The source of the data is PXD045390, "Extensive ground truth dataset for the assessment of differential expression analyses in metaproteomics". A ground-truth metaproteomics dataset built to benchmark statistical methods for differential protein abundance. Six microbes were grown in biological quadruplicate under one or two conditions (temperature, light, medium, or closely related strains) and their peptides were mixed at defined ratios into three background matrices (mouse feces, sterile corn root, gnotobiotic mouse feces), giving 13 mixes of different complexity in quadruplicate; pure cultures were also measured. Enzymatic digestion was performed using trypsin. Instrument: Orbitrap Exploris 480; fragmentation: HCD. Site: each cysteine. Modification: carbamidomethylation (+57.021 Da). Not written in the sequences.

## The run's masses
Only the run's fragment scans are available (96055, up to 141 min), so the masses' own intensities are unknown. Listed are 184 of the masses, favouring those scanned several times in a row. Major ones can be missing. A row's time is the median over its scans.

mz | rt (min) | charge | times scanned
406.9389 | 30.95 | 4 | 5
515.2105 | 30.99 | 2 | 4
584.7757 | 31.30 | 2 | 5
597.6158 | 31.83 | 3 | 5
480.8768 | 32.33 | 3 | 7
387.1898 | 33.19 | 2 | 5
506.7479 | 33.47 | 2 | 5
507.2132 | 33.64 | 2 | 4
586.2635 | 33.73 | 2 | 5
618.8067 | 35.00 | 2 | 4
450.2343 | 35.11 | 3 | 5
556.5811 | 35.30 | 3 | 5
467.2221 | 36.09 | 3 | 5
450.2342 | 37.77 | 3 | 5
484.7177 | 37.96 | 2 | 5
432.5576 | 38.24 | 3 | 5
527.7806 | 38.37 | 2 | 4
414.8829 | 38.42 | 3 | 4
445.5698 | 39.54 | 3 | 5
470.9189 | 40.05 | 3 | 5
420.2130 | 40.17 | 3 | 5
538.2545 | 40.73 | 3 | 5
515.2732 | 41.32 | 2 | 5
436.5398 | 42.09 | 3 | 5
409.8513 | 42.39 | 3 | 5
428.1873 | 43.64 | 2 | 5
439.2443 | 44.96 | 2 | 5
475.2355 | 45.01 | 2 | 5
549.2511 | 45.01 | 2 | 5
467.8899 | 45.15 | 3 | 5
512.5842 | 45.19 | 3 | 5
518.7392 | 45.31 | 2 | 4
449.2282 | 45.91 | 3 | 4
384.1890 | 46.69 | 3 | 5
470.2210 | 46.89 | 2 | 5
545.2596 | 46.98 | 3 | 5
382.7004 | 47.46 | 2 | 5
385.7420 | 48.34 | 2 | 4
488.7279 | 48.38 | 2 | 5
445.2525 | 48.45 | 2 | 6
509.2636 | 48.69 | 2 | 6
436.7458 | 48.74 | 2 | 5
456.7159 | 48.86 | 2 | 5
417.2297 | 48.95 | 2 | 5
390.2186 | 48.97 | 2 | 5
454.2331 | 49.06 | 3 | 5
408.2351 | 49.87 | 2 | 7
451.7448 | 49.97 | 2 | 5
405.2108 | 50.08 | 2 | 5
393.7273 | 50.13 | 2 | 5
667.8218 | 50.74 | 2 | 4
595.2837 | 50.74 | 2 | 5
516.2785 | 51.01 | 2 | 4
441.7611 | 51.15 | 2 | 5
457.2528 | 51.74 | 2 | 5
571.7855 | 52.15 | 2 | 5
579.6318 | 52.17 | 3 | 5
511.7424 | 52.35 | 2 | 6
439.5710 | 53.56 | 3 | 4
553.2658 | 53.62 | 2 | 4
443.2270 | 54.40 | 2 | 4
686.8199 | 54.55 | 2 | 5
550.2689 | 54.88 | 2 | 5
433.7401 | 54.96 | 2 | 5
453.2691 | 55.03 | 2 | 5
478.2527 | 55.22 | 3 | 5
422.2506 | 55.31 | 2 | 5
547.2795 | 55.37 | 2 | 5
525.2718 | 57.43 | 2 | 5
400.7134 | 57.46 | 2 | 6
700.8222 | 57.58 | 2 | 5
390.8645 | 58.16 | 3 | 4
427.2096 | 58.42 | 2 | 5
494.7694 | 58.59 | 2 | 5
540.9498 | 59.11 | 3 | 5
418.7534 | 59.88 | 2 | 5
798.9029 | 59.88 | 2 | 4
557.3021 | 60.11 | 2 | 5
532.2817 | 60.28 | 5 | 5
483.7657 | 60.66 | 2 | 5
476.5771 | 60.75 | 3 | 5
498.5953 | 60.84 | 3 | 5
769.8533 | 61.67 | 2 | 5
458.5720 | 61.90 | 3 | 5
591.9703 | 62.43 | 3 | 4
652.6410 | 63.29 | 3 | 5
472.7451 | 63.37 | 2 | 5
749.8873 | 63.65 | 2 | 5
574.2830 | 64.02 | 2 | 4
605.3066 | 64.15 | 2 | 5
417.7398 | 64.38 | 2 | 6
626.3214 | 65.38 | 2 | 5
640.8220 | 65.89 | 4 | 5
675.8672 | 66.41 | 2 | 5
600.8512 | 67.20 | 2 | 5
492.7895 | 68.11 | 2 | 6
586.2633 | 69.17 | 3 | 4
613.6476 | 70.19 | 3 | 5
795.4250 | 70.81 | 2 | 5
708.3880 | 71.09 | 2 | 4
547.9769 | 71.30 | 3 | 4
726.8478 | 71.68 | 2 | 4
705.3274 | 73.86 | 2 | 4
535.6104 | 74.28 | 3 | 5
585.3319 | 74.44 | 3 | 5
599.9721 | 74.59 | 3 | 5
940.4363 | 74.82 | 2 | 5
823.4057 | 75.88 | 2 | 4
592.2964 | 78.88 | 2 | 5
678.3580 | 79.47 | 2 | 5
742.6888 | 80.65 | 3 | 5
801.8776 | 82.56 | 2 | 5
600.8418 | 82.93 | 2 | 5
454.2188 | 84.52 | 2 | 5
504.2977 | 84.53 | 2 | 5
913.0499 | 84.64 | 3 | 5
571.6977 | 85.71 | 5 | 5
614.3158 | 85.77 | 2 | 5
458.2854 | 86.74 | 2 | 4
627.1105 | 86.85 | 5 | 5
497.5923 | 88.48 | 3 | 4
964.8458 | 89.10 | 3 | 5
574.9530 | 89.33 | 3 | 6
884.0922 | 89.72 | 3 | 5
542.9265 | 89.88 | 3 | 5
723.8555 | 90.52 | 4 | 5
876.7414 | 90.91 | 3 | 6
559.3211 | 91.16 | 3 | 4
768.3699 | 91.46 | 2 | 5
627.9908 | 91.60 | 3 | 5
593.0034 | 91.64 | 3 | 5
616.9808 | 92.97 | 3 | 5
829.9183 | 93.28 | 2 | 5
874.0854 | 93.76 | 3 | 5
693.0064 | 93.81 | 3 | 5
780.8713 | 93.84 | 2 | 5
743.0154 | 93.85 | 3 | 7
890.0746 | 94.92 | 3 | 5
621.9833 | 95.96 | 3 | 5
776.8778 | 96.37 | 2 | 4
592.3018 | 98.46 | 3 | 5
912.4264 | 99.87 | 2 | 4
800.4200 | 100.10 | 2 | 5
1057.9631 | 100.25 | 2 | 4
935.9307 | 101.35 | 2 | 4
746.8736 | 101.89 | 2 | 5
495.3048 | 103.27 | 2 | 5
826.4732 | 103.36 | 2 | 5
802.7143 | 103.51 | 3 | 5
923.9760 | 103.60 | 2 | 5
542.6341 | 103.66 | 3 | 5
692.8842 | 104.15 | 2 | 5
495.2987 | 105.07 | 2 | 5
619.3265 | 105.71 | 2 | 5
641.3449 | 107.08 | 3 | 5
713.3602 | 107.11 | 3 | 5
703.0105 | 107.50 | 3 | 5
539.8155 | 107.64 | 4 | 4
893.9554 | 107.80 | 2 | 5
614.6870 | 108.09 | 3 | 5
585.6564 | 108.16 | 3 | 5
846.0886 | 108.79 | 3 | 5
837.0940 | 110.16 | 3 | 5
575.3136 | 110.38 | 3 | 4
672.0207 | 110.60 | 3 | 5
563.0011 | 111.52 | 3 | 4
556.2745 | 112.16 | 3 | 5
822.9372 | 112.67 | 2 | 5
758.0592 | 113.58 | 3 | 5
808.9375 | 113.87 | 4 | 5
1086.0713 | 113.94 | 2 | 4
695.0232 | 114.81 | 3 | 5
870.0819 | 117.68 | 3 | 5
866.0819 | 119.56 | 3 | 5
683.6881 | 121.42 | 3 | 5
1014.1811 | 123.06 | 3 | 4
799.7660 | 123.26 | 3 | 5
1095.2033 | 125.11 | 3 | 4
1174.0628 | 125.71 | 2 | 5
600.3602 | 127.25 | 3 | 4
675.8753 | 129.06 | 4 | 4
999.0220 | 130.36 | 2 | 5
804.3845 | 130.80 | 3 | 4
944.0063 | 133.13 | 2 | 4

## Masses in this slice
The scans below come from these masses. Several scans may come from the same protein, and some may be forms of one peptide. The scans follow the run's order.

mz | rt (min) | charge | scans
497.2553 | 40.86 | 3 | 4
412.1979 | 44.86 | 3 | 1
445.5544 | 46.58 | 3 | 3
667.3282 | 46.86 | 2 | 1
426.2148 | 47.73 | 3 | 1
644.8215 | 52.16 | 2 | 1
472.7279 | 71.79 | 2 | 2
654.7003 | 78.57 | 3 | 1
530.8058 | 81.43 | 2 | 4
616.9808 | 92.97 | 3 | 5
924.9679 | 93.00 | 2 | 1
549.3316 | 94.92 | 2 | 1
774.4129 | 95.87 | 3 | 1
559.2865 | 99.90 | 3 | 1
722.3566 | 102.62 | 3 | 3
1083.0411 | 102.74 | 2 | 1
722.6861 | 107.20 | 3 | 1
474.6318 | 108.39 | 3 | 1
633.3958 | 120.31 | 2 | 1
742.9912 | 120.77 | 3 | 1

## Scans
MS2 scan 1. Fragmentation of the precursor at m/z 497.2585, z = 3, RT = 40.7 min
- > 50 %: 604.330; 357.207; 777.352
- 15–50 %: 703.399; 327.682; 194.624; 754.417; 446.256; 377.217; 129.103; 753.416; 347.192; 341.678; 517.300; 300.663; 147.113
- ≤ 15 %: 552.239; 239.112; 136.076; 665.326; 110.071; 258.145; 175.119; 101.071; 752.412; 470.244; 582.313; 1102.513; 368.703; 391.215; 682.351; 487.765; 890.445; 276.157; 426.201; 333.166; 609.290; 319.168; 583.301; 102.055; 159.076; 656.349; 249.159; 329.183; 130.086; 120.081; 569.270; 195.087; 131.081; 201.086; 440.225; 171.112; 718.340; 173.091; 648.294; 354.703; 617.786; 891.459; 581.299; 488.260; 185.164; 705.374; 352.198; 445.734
Best candidate: VRENYDLPDGRR
Reliability: probable
Could also be: none close
Source protein: Phosphoribosylaminoimidazole-succinocarboxamide synthase (purC, Q1MCG9, Rhizobium johnstonii)
Interpreted peaks:
175.119 y1
194.624 y3 2+
300.663 y5 2+
357.207 y6 2+
617.786 y10 2+
777.352 b6
890.445 b7
1102.513 b9
582.313 y5-H2O
583.301 y5-NH3
120.081 b2-NH3 2+
102.055 immonium E
136.076 immonium Y

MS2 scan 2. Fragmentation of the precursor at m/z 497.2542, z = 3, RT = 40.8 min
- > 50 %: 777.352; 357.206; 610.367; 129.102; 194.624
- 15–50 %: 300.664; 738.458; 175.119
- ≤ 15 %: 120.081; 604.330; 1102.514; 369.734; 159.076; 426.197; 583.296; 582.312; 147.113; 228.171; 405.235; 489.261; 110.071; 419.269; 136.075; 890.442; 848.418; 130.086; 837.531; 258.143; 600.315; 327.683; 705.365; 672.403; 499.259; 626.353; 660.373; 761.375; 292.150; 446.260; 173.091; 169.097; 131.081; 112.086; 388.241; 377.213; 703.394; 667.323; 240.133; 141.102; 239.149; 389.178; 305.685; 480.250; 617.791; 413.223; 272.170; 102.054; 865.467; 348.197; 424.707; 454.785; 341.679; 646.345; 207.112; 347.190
Same precursor as scan 1 and at about the same time. Recurring here: scan 1's b6, b7, b9, y1, y3 2+, y5 2+, y6 2+ and y10 2+.
Best candidate: VRENYDLPDGRR
Reliability: confident
Could also be: none close
Source protein: Phosphoribosylaminoimidazole-succinocarboxamide synthase (purC, Q1MCG9, Rhizobium johnstonii)
Interpreted peaks:
175.119 y1
388.241 y3
194.624 y3 2+
600.315 y5
300.664 y5 2+
357.206 y6 2+
617.791 y10 2+
499.259 b4
777.352 b6
389.178 b6 2+
890.442 b7
1102.514 b9
582.312 y5-H2O
583.296 y5-NH3
292.150 y5-NH3 2+
348.197 y6-H2O 2+
239.149 b2-NH3
120.081 b2-NH3 2+
102.054 immonium E
112.086 immonium R-NH3
136.075 immonium Y

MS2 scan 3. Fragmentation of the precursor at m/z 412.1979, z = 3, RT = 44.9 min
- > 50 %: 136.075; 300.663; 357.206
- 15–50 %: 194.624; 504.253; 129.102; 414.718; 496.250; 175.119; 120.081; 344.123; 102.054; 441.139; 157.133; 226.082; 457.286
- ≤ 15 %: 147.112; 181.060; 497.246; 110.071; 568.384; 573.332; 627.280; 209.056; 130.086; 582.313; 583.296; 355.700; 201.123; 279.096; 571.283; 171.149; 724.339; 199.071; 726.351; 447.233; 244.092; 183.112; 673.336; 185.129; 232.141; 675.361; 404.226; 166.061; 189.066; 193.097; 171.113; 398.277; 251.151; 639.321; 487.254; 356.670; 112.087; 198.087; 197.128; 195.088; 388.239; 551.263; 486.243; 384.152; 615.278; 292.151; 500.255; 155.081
Against scan 2, the neutral mass is about 255.17 Da lighter. The peaks in common include scan 2's y1, y3, y3 2+, y5 2+ and y6 2+. Shifted by that mass: that scan's b4 to 244.092 (b2 here).
Best candidate: ENYDLPDGRR
Reliability: confident
Could also be: none close
Source protein: Phosphoribosylaminoimidazole-succinocarboxamide synthase (purC, Q1MCG9, Rhizobium johnstonii)
Interpreted peaks:
175.119 y1
388.239 y3
194.624 y3 2+
300.663 y5 2+
357.206 y6 2+
414.718 y7 2+
496.250 y8 2+
244.092 b2
486.243 y4-NH3
582.313 y5-H2O
583.296 y5-NH3
292.151 y5-NH3 2+
226.082 b2-H2O
102.054 a1
279.096 int YD
112.087 immonium R-NH3
136.075 immonium Y
Likely interfering peptide: KVAVIGYGSQGR/3 at m/z 412.23, with y2 232.141, b4 398.277, y4 447.233, y5 504.253, b6 568.384, y7 724.339

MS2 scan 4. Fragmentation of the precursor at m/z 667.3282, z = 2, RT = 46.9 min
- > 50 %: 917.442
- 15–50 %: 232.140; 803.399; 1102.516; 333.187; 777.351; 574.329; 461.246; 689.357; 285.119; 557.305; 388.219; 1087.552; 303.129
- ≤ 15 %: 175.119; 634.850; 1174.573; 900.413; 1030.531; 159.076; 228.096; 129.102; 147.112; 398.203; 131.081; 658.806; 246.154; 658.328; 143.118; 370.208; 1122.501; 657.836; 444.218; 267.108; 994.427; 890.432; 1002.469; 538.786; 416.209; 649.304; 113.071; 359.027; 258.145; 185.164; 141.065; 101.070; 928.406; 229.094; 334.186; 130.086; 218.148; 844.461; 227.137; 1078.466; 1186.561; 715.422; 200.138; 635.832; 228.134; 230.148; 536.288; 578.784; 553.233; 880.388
Best candidate: GTSGINNDLQSAR as its M+1 isotope
Reliability: probable
Could also be: VRENYDLPDGR, unlikely
More than one peptide fits the precursor and some of the fragments.
Source protein: Transmembrane protein (RL3530, Q1MDF9, Rhizobium johnstonii)
Interpreted peaks, assuming the first:
175.119 y1
246.154 y2
333.187 y3
461.246 y4
574.329 y5
689.357 y6
803.399 y7
917.442 y8
1030.531 y9
1087.552 y10
1174.573 y11
159.076 b2
303.129 b4
416.209 b5
444.218 y4-NH3
557.305 y5-NH3
900.413 y8-NH3
578.784 y11-H2O 2+
141.065 b2-H2O
228.096 b3-H2O
285.119 b4-H2O
398.203 b5-H2O
131.081 a2
388.219 a5
200.138 int IN-CO
228.134 int IN
229.094 int NN
258.145 int SGI
101.070 immonium Q

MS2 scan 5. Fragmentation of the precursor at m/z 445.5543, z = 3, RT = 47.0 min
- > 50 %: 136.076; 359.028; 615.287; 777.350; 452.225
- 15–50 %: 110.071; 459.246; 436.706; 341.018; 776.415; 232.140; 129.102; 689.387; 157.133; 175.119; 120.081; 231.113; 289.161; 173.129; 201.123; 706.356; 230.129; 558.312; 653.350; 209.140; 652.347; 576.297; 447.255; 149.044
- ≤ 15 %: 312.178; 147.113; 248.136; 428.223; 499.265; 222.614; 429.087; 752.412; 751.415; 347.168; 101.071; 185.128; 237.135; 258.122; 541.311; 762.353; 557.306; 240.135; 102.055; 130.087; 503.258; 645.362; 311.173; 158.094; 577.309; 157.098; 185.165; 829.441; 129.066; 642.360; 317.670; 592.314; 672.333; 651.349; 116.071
Best candidate: VRENYDLPDGR as its M+1 isotope
Reliability: confident
Could also be: none close
Source protein: Phosphoribosylaminoimidazole-succinocarboxamide synthase (purC, Q1MCG9, Rhizobium johnstonii)
Interpreted peaks:
175.119 y1
232.140 y2
347.168 y3
222.614 y4 2+
557.306 y5
672.333 y6
499.265 b4
777.350 b6
158.094 y1-NH3
120.081 b2-NH3 2+
102.055 immonium E
136.076 immonium Y
558.312 y5 13C

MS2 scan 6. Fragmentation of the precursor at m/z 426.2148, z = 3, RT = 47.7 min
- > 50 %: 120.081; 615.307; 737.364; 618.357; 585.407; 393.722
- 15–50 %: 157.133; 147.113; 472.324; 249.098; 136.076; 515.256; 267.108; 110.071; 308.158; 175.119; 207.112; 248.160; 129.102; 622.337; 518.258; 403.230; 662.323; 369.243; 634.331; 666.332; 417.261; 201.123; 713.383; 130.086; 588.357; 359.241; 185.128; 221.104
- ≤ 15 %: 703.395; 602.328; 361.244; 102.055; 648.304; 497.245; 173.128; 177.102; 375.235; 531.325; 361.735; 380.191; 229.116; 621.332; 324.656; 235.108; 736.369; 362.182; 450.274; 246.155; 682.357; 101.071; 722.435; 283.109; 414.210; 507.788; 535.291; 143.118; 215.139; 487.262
Best candidate: ARGETFPDVER
Reliability: probable
Could also be: none close
Source protein: TetR family transcriptional regulator (RL0600, Q1MLR0, Rhizobium johnstonii)
Interpreted peaks:
175.119 y1
403.230 y3
518.258 y4
615.307 y5
308.158 y5 2+
414.210 b4
515.256 b5
662.323 b6
380.191 b7 2+
497.245 b5-H2O
487.262 a5
634.331 a6
102.055 immonium E
120.081 immonium F

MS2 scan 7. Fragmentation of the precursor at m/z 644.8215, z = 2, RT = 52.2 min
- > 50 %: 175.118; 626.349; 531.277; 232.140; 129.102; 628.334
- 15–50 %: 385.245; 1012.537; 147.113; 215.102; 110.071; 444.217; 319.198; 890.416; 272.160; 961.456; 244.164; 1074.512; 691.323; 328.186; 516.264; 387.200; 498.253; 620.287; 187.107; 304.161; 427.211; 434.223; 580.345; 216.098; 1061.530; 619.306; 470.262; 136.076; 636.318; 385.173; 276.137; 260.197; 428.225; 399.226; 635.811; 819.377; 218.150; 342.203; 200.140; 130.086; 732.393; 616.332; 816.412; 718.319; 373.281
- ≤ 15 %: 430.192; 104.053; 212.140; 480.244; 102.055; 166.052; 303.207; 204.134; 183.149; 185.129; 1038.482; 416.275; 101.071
Best candidate: DVLAAQAGANACK
Reliability: confident
Could also be: none close
Source protein: TetR family transcriptional regulator (RL0600, Q1MLR0, Rhizobium johnstonii)
Interpreted peaks:
147.113 y1
620.287 y6
691.323 y7
819.377 y8
890.416 y9
961.456 y10
215.102 b2
328.186 b3
399.226 b4
470.262 b5
129.102 y1-H2O
130.086 y1-NH3
187.107 a2
635.811 parent-H2O 2+
636.318 parent-NH3 2+
101.071 immonium Q

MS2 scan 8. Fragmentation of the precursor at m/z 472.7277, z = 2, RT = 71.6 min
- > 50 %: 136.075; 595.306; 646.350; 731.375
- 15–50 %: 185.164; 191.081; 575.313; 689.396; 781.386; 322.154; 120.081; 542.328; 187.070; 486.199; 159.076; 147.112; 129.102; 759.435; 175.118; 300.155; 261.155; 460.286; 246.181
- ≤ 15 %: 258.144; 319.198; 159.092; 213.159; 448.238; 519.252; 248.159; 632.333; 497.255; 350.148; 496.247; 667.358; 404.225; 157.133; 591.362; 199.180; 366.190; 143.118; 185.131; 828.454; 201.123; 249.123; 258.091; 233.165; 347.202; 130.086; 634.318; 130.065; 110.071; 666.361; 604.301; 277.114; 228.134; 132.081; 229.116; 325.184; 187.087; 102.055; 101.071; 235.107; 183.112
Best candidate: YWFEATK
Reliability: confident
Could also be: none close
Source protein: Phosphoribosylaminoimidazole-succinocarboxamide synthase (purC, Q1MCG9, Rhizobium johnstonii)
Interpreted peaks:
147.112 y1
248.159 y2
319.198 y3
448.238 y4
595.306 y5
781.386 y6
350.148 b2
129.102 y1-H2O
130.086 y1-NH3
322.154 a2
102.055 immonium E
120.081 immonium F
136.075 immonium Y
159.092 immonium W
Likely interfering peptide: LLQHVPVLDTGAR/3 at m/z 473.61, with y1 175.118, y4 404.225, y5 519.252, b5 591.362, y6 632.333, y8 828.454

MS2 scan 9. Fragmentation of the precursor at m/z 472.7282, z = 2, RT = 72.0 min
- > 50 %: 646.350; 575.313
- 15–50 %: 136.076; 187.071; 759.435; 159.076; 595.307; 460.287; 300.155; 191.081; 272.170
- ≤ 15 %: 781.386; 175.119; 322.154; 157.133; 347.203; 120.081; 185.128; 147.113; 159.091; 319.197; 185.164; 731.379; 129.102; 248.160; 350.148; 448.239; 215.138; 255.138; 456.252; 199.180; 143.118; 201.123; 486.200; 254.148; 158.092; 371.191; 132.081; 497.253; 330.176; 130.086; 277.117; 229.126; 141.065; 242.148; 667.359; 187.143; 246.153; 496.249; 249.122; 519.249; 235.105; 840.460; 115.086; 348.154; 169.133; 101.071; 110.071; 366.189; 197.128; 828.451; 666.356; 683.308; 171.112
Same precursor as scan 8 and at about the same time. Shared peaks include that scan's b2, y1, y2, y3, y4, y5 and y6.
Best candidate: YWFEATK
Reliability: confident
Could also be: none close
Source protein: Phosphoribosylaminoimidazole-succinocarboxamide synthase (purC, Q1MCG9, Rhizobium johnstonii)
Interpreted peaks:
147.113 y1
248.160 y2
319.197 y3
448.239 y4
595.307 y5
781.386 y6
350.148 b2
129.102 y1-H2O
130.086 y1-NH3
322.154 a2
348.154 int FEA
120.081 immonium F
136.076 immonium Y
159.091 immonium W

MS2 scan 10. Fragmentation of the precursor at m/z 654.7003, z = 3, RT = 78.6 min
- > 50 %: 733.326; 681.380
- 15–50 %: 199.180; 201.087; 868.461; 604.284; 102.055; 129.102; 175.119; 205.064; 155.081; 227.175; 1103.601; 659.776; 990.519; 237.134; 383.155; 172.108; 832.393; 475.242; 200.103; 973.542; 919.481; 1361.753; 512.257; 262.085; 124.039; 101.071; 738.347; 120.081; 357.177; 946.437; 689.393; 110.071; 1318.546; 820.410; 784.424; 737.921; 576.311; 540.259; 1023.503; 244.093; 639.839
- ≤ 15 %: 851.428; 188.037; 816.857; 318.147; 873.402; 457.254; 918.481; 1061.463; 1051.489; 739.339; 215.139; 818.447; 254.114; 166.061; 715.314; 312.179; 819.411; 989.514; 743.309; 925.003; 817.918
Best candidate: ILTCIPYKGQVLTQTAR
Reliability: confident
Could also be: none close
Source protein: Phosphoribosylaminoimidazole-succinocarboxamide synthase (purC, Q1MCG9, Rhizobium johnstonii)
Interpreted peaks:
175.119 y1
576.311 y5
689.393 y6
973.542 y9
1361.753 y12
681.380 y12 2+
737.921 y13 2+
868.461 y15 2+
925.003 y16 2+
227.175 b2
457.254 y4-H2O
199.180 a2
101.071 immonium Q
Likely interfering peptide: QAAELGADIIKADPCDNVEEYHR/4 at m/z 654.31, with b2 200.103, y2 312.179, y3 475.242, y4 604.284, y5 733.326, y6 832.393, y7 946.437, y8 1061.463, y10 1318.546

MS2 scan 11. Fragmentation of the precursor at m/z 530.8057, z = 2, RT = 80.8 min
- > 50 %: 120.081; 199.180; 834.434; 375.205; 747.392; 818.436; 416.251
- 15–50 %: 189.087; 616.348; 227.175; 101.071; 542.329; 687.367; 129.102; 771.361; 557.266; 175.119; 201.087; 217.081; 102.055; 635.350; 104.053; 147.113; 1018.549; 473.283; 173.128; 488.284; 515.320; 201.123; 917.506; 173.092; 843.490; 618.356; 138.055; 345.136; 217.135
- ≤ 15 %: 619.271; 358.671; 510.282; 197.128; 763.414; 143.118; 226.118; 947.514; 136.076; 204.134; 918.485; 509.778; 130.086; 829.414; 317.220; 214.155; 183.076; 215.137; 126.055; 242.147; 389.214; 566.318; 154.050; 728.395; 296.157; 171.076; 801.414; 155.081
Best candidate: ILFGDVPATK
Reliability: probable
Could also be: none close
Source protein: TetR family transcriptional regulator (RL0600, Q1MLR0, Rhizobium johnstonii)
Interpreted peaks:
147.113 y1
416.251 y4
515.320 y5
687.367 y7
834.434 y8
947.514 y9
227.175 b2
129.102 y1-H2O
130.086 y1-NH3
199.180 a2
120.081 immonium F
Likely interfering peptide: DRGVEVDFEPQLGK/3 at m/z 530.27, with y2 204.134, y3 317.220, y5 542.329, b5 557.266, b7 771.361, y7 818.436

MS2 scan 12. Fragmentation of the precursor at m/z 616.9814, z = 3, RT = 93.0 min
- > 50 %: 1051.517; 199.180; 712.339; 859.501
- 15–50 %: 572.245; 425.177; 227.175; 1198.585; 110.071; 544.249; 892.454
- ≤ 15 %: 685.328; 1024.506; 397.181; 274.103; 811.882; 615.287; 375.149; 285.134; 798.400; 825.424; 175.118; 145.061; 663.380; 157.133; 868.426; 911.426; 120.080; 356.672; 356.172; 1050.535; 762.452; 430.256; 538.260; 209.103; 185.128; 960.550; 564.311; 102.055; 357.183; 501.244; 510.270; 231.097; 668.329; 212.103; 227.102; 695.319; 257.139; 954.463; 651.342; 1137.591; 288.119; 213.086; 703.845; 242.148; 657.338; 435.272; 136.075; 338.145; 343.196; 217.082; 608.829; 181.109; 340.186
Best candidate: ILSEAHFPELPNYYR
Reliability: confident
Could also be: none close
Source protein: Phosphoribosylaminoimidazole-succinocarboxamide synthase (purC, Q1MCG9, Rhizobium johnstonii)
Interpreted peaks:
175.118 y1
501.244 y3
615.287 y4
712.339 y5
356.672 y5 2+
825.424 y6
954.463 y7
1051.517 y8
1198.585 y9
668.329 y10 2+
703.845 y11 2+
811.882 y13 2+
868.426 y14 2+
227.175 b2
651.342 b6
1024.506 b9
1137.591 b10
695.319 y5-NH3
199.180 a2
181.109 int AH-CO
209.103 int AH
212.103 int PN
217.082 int SE
227.102 int PE
257.139 int HF-CO
285.134 int HF
288.119 int SEA
338.145 int EAH
340.186 int PEL
356.172 int AHF
425.177 int SEAH
102.055 immonium E
110.071 immonium H
120.080 immonium F
136.075 immonium Y

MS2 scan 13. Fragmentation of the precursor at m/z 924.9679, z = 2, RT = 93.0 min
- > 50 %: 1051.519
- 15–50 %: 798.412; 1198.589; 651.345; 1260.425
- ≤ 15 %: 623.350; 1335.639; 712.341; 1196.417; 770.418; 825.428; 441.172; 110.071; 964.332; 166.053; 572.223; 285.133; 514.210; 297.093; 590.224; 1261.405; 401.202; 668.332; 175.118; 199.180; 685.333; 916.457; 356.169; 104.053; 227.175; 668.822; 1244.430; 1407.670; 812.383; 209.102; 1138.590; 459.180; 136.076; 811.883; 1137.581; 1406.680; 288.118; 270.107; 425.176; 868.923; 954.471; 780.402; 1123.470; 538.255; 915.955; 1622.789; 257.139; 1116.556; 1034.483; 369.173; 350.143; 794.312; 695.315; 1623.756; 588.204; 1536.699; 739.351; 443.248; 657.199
The same neutral mass as scan 12, in a different charge state and at about the same time. The peaks in common include that scan's y1, y5, y6, y7, y8, y9, y10 2+ and y13 2+.
Best candidate: ILSEAHFPELPNYYR
Reliability: confident
Could also be: none close
Source protein: Phosphoribosylaminoimidazole-succinocarboxamide synthase (purC, Q1MCG9, Rhizobium johnstonii)
Interpreted peaks:
175.118 y1
712.341 y5
825.428 y6
954.471 y7
1051.519 y8
1198.589 y9
1335.639 y10
668.332 y10 2+
1406.680 y11
811.883 y13 2+
227.175 b2
443.248 b4
651.345 b6
798.412 b7
1137.581 b10
695.315 y5-NH3
1034.483 y8-NH3
780.402 b7-H2O
199.180 a2
623.350 a6
770.418 a7
915.955 parent-H2O 2+
916.457 parent-NH3 2+
209.102 int AH
257.139 int HF-CO
270.107 int SEA-H2O
285.133 int HF
288.118 int SEA
356.169 int AHF
401.202 int LSEA
425.176 int SEAH
441.172 int NYY
110.071 immonium H
136.076 immonium Y
812.383 y13 2+ 13C
1138.590 b10 13C

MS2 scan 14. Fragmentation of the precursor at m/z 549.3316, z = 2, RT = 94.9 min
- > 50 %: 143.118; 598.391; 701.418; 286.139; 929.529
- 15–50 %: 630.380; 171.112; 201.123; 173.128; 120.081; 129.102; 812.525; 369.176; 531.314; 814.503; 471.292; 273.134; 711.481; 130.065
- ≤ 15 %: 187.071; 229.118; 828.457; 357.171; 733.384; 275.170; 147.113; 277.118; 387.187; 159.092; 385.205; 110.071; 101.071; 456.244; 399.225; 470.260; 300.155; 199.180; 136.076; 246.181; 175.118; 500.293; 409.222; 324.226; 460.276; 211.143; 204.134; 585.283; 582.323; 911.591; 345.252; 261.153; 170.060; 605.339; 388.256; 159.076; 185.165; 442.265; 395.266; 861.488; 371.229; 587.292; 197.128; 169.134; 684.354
Best candidate: ADVTIPLIAGK
Reliability: confident
Could also be: none close
Source protein: TetR family transcriptional regulator (RL0600, Q1MLR0, Rhizobium johnstonii)
Interpreted peaks:
147.113 y1
204.134 y2
275.170 y3
388.256 y4
598.391 y6
711.481 y7
812.525 y8
911.591 y9
187.071 b2
286.139 b3
387.187 b4
129.102 y1-H2O
371.229 y4-NH3
369.176 b4-H2O
159.076 a2
324.226 int IPL
395.266 int PLIA

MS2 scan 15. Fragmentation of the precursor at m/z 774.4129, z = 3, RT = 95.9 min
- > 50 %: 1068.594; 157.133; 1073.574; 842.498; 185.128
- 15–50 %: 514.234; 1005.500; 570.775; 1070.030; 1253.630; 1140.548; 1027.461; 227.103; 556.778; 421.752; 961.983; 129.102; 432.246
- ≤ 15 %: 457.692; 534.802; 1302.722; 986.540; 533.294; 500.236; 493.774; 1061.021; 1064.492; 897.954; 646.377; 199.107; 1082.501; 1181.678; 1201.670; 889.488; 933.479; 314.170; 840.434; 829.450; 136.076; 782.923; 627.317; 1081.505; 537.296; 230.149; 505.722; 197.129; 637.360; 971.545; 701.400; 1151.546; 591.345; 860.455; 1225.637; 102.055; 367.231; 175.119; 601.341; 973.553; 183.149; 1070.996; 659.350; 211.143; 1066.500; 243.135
Best candidate: LPDGMRDNQILPEPVITPTSK
Reliability: confident
Could also be: none close
Source protein: Phosphoribosylaminoimidazole-succinocarboxamide synthase (purC, Q1MCG9, Rhizobium johnstonii)
Interpreted peaks:
432.246 y4
533.294 y5
646.377 y6
842.498 y8
421.752 y8 2+
971.545 y9
1068.594 y10
534.802 y10 2+
1181.678 y11
591.345 y11 2+
211.143 b2
514.234 b5
1027.461 b9
1140.548 b10
570.775 b10 2+
1253.630 b11
627.317 b11 2+
129.102 y1-H2O
505.722 b9-NH3 2+
183.149 a2
1225.637 a11
197.129 int PV
199.107 int TP
227.103 int PE
637.360 int PEPVIT
102.055 immonium E
Likely interfering peptide: ALESGADDYVTKPFGINELGAR/3 at m/z 775.06, with y1 175.119, b2 185.128, b3 314.170, y6 659.350, y8 829.450, y10 1073.574, y11 1201.670, y12 1302.722

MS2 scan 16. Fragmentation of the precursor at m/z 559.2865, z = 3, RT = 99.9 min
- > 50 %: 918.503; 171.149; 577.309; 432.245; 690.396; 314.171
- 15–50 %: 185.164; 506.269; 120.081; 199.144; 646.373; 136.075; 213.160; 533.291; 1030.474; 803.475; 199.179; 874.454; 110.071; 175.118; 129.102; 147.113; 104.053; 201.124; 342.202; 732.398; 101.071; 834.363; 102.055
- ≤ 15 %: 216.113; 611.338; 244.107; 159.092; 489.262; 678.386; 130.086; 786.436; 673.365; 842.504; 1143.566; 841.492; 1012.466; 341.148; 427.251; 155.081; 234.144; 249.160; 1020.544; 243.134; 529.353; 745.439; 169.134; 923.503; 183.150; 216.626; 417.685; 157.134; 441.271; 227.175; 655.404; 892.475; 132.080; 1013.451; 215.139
Against scan 15, the neutral mass is about 645.38 Da lighter. Shared peaks include that scan's y4, y5, y6 and y8.
Best candidate: DNQILPEPVITPTSK plus an aluminium ion in place of three protons (+23.958 Da), site not determined
Reliability: probable
Could also be: none close
Source protein: Phosphoribosylaminoimidazole-succinocarboxamide synthase (purC, Q1MCG9, Rhizobium johnstonii)
Interpreted peaks:
147.113 y1
234.144 y2
432.245 y4
216.626 y4 2+
533.291 y5
646.373 y6
745.439 y7
842.504 y8
834.363 b7
1030.474 b9
1143.566 b10
129.102 y1-H2O
130.086 y1-NH3
159.092 y3-H2O 2+
1012.466 b9-H2O
1013.451 b9-NH3
101.071 immonium Q

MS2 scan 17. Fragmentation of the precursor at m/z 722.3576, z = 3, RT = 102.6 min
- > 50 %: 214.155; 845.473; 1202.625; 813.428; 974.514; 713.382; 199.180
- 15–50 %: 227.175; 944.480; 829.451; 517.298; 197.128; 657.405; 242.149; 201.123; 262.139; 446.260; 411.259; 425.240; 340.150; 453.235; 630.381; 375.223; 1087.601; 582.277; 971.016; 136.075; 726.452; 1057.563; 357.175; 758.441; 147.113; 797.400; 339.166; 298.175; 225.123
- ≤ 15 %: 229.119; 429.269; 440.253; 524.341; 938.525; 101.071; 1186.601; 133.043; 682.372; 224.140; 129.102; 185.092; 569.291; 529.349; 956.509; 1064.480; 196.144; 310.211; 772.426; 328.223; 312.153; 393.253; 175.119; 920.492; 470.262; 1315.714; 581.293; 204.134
Best candidate: DICPNHVLDYPDPNVVIGK
Reliability: probable
Could also be: none close
Source protein: Phosphoribosylaminoimidazole-succinocarboxamide synthase (purC, Q1MCG9, Rhizobium johnstonii)
Interpreted peaks:
147.113 y1
204.134 y2
726.452 y7
938.525 y9
229.119 b2
1064.480 b9
129.102 y1-H2O
201.123 a2
133.043 immonium C(cam)
136.075 immonium Y
Likely interfering peptide: QIDLESQIAALDK/2 at m/z 722.39, with b2 242.149, y2 262.139, b3 357.175, y3 375.223, y4 446.260, b4 470.262, y5 517.298, y6 630.381, y7 758.441, y8 845.473, y9 974.514, y10 1087.601, y11 1202.625, y12 1315.714

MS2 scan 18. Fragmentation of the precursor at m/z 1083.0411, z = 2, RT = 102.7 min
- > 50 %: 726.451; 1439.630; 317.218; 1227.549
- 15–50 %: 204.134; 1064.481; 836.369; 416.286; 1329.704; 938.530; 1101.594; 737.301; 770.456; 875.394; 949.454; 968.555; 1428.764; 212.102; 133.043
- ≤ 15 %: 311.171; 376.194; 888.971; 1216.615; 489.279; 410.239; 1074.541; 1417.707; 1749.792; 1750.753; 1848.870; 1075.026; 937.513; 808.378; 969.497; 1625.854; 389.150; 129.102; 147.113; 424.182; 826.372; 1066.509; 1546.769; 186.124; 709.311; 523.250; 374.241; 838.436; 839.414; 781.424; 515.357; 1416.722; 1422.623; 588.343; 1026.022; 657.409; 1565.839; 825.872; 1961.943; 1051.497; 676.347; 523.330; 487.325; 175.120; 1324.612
The same neutral mass as scan 17, in a different charge state and at about the same time. The peaks in common include scan 17's b9, y1, y2, y7 and y9.
Best candidate: DICPNHVLDYPDPNVVIGK
Reliability: confident
Could also be: none close
Source protein: Phosphoribosylaminoimidazole-succinocarboxamide synthase (purC, Q1MCG9, Rhizobium johnstonii)
Interpreted peaks:
147.113 y1
204.134 y2
317.218 y3
416.286 y4
515.357 y5
726.451 y7
938.530 y9
1101.594 y10
1216.615 y11
1329.704 y12
1428.764 y13
1565.839 y14
888.971 y16 2+
389.150 b3
737.301 b6
836.369 b7
949.454 b8
1064.481 b9
1227.549 b10
1324.612 b11
1439.630 b12
825.872 b14 2+
1749.792 b15
875.394 b15 2+
1848.870 b16
1961.943 b17
129.102 y1-H2O
186.124 y2-H2O
1422.623 b12-NH3
709.311 a6
808.378 a7
1074.541 parent-NH3 2+
212.102 int PN
311.171 int PNV
410.239 int PNVV
424.182 int PDPN
523.250 int PDPNV
133.043 immonium C(cam)
826.372 b14 2+ 13C

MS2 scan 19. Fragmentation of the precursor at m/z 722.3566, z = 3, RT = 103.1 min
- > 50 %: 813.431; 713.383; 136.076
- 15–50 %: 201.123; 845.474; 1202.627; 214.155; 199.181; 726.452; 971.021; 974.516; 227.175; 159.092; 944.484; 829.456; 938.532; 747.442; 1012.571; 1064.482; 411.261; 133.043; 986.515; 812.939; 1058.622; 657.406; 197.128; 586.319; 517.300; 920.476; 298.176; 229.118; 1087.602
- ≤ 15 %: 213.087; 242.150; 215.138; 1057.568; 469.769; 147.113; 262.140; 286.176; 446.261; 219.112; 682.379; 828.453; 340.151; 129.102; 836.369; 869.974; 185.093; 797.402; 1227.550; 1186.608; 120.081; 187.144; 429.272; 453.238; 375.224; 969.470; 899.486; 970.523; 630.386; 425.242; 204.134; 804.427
The same precursor as scan 17 and at about the same time. Recurring here: scan 17's b2, b9, y1, y2, y7 and y9.
Best candidate: DICPNHVLDYPDPNVVIGK
Reliability: probable
Could also be: none close
Source protein: Phosphoribosylaminoimidazole-succinocarboxamide synthase (purC, Q1MCG9, Rhizobium johnstonii)
Interpreted peaks:
147.113 y1
204.134 y2
726.452 y7
938.532 y9
469.769 y9 2+
229.118 b2
836.369 b7
1064.482 b9
1227.550 b10
129.102 y1-H2O
201.123 a2
133.043 immonium C(cam)
136.076 immonium Y
Likely interfering peptide: QIDLESQIAALDK/2 at m/z 722.39, with b2 242.150, y2 262.140, y3 375.224, y4 446.261, y5 517.300, y6 630.386, y8 845.474, y9 974.516, y10 1087.602, y11 1202.627

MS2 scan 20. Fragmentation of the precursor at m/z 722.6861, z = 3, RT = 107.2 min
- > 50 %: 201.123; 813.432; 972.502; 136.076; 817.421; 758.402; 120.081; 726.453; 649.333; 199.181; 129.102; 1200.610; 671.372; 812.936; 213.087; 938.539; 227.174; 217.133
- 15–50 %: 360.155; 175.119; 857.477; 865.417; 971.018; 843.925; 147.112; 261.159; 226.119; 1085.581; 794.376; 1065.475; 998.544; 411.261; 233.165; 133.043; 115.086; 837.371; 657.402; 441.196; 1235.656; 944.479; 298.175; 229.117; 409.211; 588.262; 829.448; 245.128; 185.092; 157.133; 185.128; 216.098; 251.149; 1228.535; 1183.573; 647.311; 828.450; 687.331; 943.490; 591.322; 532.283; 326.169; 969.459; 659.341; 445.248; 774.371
Against scan 18, the neutral mass is about 0.97 Da heavier. Shared peaks include that scan's y1, y7 and y9. Shifted by that mass: scan 18's b10 to 1228.535.
Best candidate: DICPN[Deamidated]HVLDYPDPNVVIGK
Reliability: possible
Could also be: none close
Source protein: Phosphoribosylaminoimidazole-succinocarboxamide synthase (purC, Q1MCG9, Rhizobium johnstonii), if the peptide is right
Interpreted peaks:
147.112 y1
726.453 y7
938.539 y9
969.459 y17 2+
229.117 b2
837.371 b7
1065.475 b9
1228.535 b10
129.102 y1-H2O
201.123 a2
133.043 immonium C(cam)
136.076 immonium Y

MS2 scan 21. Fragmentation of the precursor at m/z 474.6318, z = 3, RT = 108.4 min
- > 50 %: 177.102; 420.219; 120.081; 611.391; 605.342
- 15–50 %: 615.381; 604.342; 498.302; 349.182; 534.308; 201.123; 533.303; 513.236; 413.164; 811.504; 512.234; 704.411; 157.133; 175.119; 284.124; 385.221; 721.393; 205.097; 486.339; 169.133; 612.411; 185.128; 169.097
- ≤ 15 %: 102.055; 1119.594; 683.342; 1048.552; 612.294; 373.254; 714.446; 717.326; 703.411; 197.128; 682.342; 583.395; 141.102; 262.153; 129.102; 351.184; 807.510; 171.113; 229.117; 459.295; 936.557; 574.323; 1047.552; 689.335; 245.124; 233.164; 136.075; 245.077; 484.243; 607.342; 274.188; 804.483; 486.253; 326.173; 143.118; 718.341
Best candidate: RLDILPVEIVVR
Reliability: confident
Could also be: none close
Source protein: Phosphoribosylaminoimidazole-succinocarboxamide synthase (purC, Q1MCG9, Rhizobium johnstonii)
Interpreted peaks:
175.119 y1
274.188 y2
373.254 y3
486.339 y4
615.381 y5
714.446 y6
811.504 y7
385.221 b3
498.302 b4
611.391 b5
807.510 b7
936.557 b8
583.395 a5
326.173 int PVE
102.055 immonium E
Likely interfering peptide: GFPADEVVALASSR/3 at m/z 473.58, with b2 205.097, y2 262.153, y3 349.182, y4 420.219, y5 533.303, y6 604.342, y7 703.411

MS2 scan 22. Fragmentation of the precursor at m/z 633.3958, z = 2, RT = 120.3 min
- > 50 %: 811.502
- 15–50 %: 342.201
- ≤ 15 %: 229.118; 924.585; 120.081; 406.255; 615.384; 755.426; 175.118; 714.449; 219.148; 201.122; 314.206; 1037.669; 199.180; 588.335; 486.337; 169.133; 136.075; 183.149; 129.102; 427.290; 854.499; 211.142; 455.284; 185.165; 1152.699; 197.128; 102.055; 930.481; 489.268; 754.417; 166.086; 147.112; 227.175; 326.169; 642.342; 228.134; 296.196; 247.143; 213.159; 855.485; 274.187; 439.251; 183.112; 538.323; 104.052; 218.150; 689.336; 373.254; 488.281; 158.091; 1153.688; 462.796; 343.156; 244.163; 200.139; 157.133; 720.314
Relative to scan 21, the neutral mass is about 156.10 Da lighter. Recurring here: scan 21's y1, y2, y3, y4, y5, y6 and y7. Shifted by that mass: scan 21's b3 to 229.118 (b2 here), b4 to 342.201 (b3 here), b5 to 455.284 (b4 here).
Best candidate: LDILPVEIVVR
Reliability: confident
Could also be: none close
Source protein: Phosphoribosylaminoimidazole-succinocarboxamide synthase (purC, Q1MCG9, Rhizobium johnstonii)
Interpreted peaks:
175.118 y1
274.187 y2
373.254 y3
486.337 y4
615.384 y5
714.449 y6
811.502 y7
406.255 y7 2+
924.585 y8
462.796 y8 2+
1037.669 y9
1152.699 y10
229.118 b2
342.201 b3
455.284 b4
158.091 y1-NH3
201.122 a2
314.206 a3
427.290 a4
169.133 int PV-CO
183.149 int LP-CO
185.165 int IV-CO
197.128 int PV
199.180 int IL-CO
211.142 int LP
213.159 int IV
227.175 int IL
326.169 int PVE
439.251 int DILP
538.323 int PVEIV
102.055 immonium E

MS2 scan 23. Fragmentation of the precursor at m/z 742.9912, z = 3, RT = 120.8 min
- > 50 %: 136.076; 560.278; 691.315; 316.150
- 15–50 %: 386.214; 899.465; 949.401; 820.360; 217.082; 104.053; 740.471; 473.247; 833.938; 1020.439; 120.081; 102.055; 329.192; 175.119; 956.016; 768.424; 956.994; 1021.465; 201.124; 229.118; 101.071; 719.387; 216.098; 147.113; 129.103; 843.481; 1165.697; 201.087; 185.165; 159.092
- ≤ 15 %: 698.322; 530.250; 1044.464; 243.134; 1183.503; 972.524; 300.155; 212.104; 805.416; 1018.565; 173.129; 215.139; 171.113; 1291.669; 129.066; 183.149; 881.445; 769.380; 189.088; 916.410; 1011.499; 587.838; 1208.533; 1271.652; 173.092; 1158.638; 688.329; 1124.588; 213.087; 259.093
Best candidate: ADLETWAEQYAEEMSSGPGR
Reliability: confident
Could also be: none close
Source protein: TetR family transcriptional regulator (RL0600, Q1MLR0, Rhizobium johnstonii)
Interpreted peaks:
175.119 y1
329.192 y3
386.214 y4
473.247 y5
560.278 y6
691.315 y7
820.360 y8
949.401 y9
1020.439 y10
1183.503 y11
300.155 b3
530.250 b5
916.410 b8
1044.464 b9
173.092 int AE-CO
201.087 int AE
201.124 int DL-CO
212.104 int GPG
215.139 int LE-CO
229.118 int DL
243.134 int LE
259.093 int EE
101.071 immonium Q
102.055 immonium E
104.053 immonium M
136.076 immonium Y
159.092 immonium W

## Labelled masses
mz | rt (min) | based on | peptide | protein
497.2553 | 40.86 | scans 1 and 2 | VRENYDLPDGRR | purC
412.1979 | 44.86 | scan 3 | ENYDLPDGRR | purC
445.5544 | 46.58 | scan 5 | VRENYDLPDGR as its M+1 isotope | purC
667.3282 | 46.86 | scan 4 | GTSGINNDLQSAR as its M+1 isotope | Transmembrane protein (Q1MDF9)
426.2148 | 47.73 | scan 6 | ARGETFPDVER | TetR family transcriptional regulator (Q1MLR0)
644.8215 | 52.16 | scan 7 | DVLAAQAGANACK | TetR family transcriptional regulator (Q1MLR0)
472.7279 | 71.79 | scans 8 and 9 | YWFEATK | purC
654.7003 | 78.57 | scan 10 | ILTCIPYKGQVLTQTAR | purC
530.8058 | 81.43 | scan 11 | ILFGDVPATK | TetR family transcriptional regulator (Q1MLR0)
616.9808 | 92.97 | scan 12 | ILSEAHFPELPNYYR | purC
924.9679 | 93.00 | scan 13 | ILSEAHFPELPNYYR | purC
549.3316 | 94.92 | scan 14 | ADVTIPLIAGK | TetR family transcriptional regulator (Q1MLR0)
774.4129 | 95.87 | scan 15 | LPDGMRDNQILPEPVITPTSK | purC
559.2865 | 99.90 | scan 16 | DNQILPEPVITPTSK plus an aluminium ion in place of three protons (+23.958 Da), site not determined | purC
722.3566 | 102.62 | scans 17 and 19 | DICPNHVLDYPDPNVVIGK | purC
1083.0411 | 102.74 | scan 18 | DICPNHVLDYPDPNVVIGK | purC
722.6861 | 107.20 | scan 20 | DICPN[Deamidated]HVLDYPDPNVVIGK (uncertain) | purC, if the peptide is right
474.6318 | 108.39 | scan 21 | RLDILPVEIVVR | purC
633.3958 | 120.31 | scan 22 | LDILPVEIVVR | purC
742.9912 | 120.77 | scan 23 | ADLETWAEQYAEEMSSGPGR | TetR family transcriptional regulator (Q1MLR0)

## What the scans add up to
- Scans 1, 2, 3, 5, 8, 9, 10, 12, 13, 15, 16, 17, 18, 19, 21 and 22: 11 peptides of Phosphoribosylaminoimidazole-succinocarboxamide synthase (purC, Q1MCG9, Rhizobium johnstonii). These scans cover residues 3-17, 20-31, 45-99 and 126-146 of its 314 residues. Scan 20 may belong here too.
- Scans 6, 7, 11, 14 and 23: 5 peptides of TetR family transcriptional regulator (RL0600, Q1MLR0, Rhizobium johnstonii). These scans cover residues 44-54, 95-114, 119-131, 149-159 and 172-181 of its 195 residues.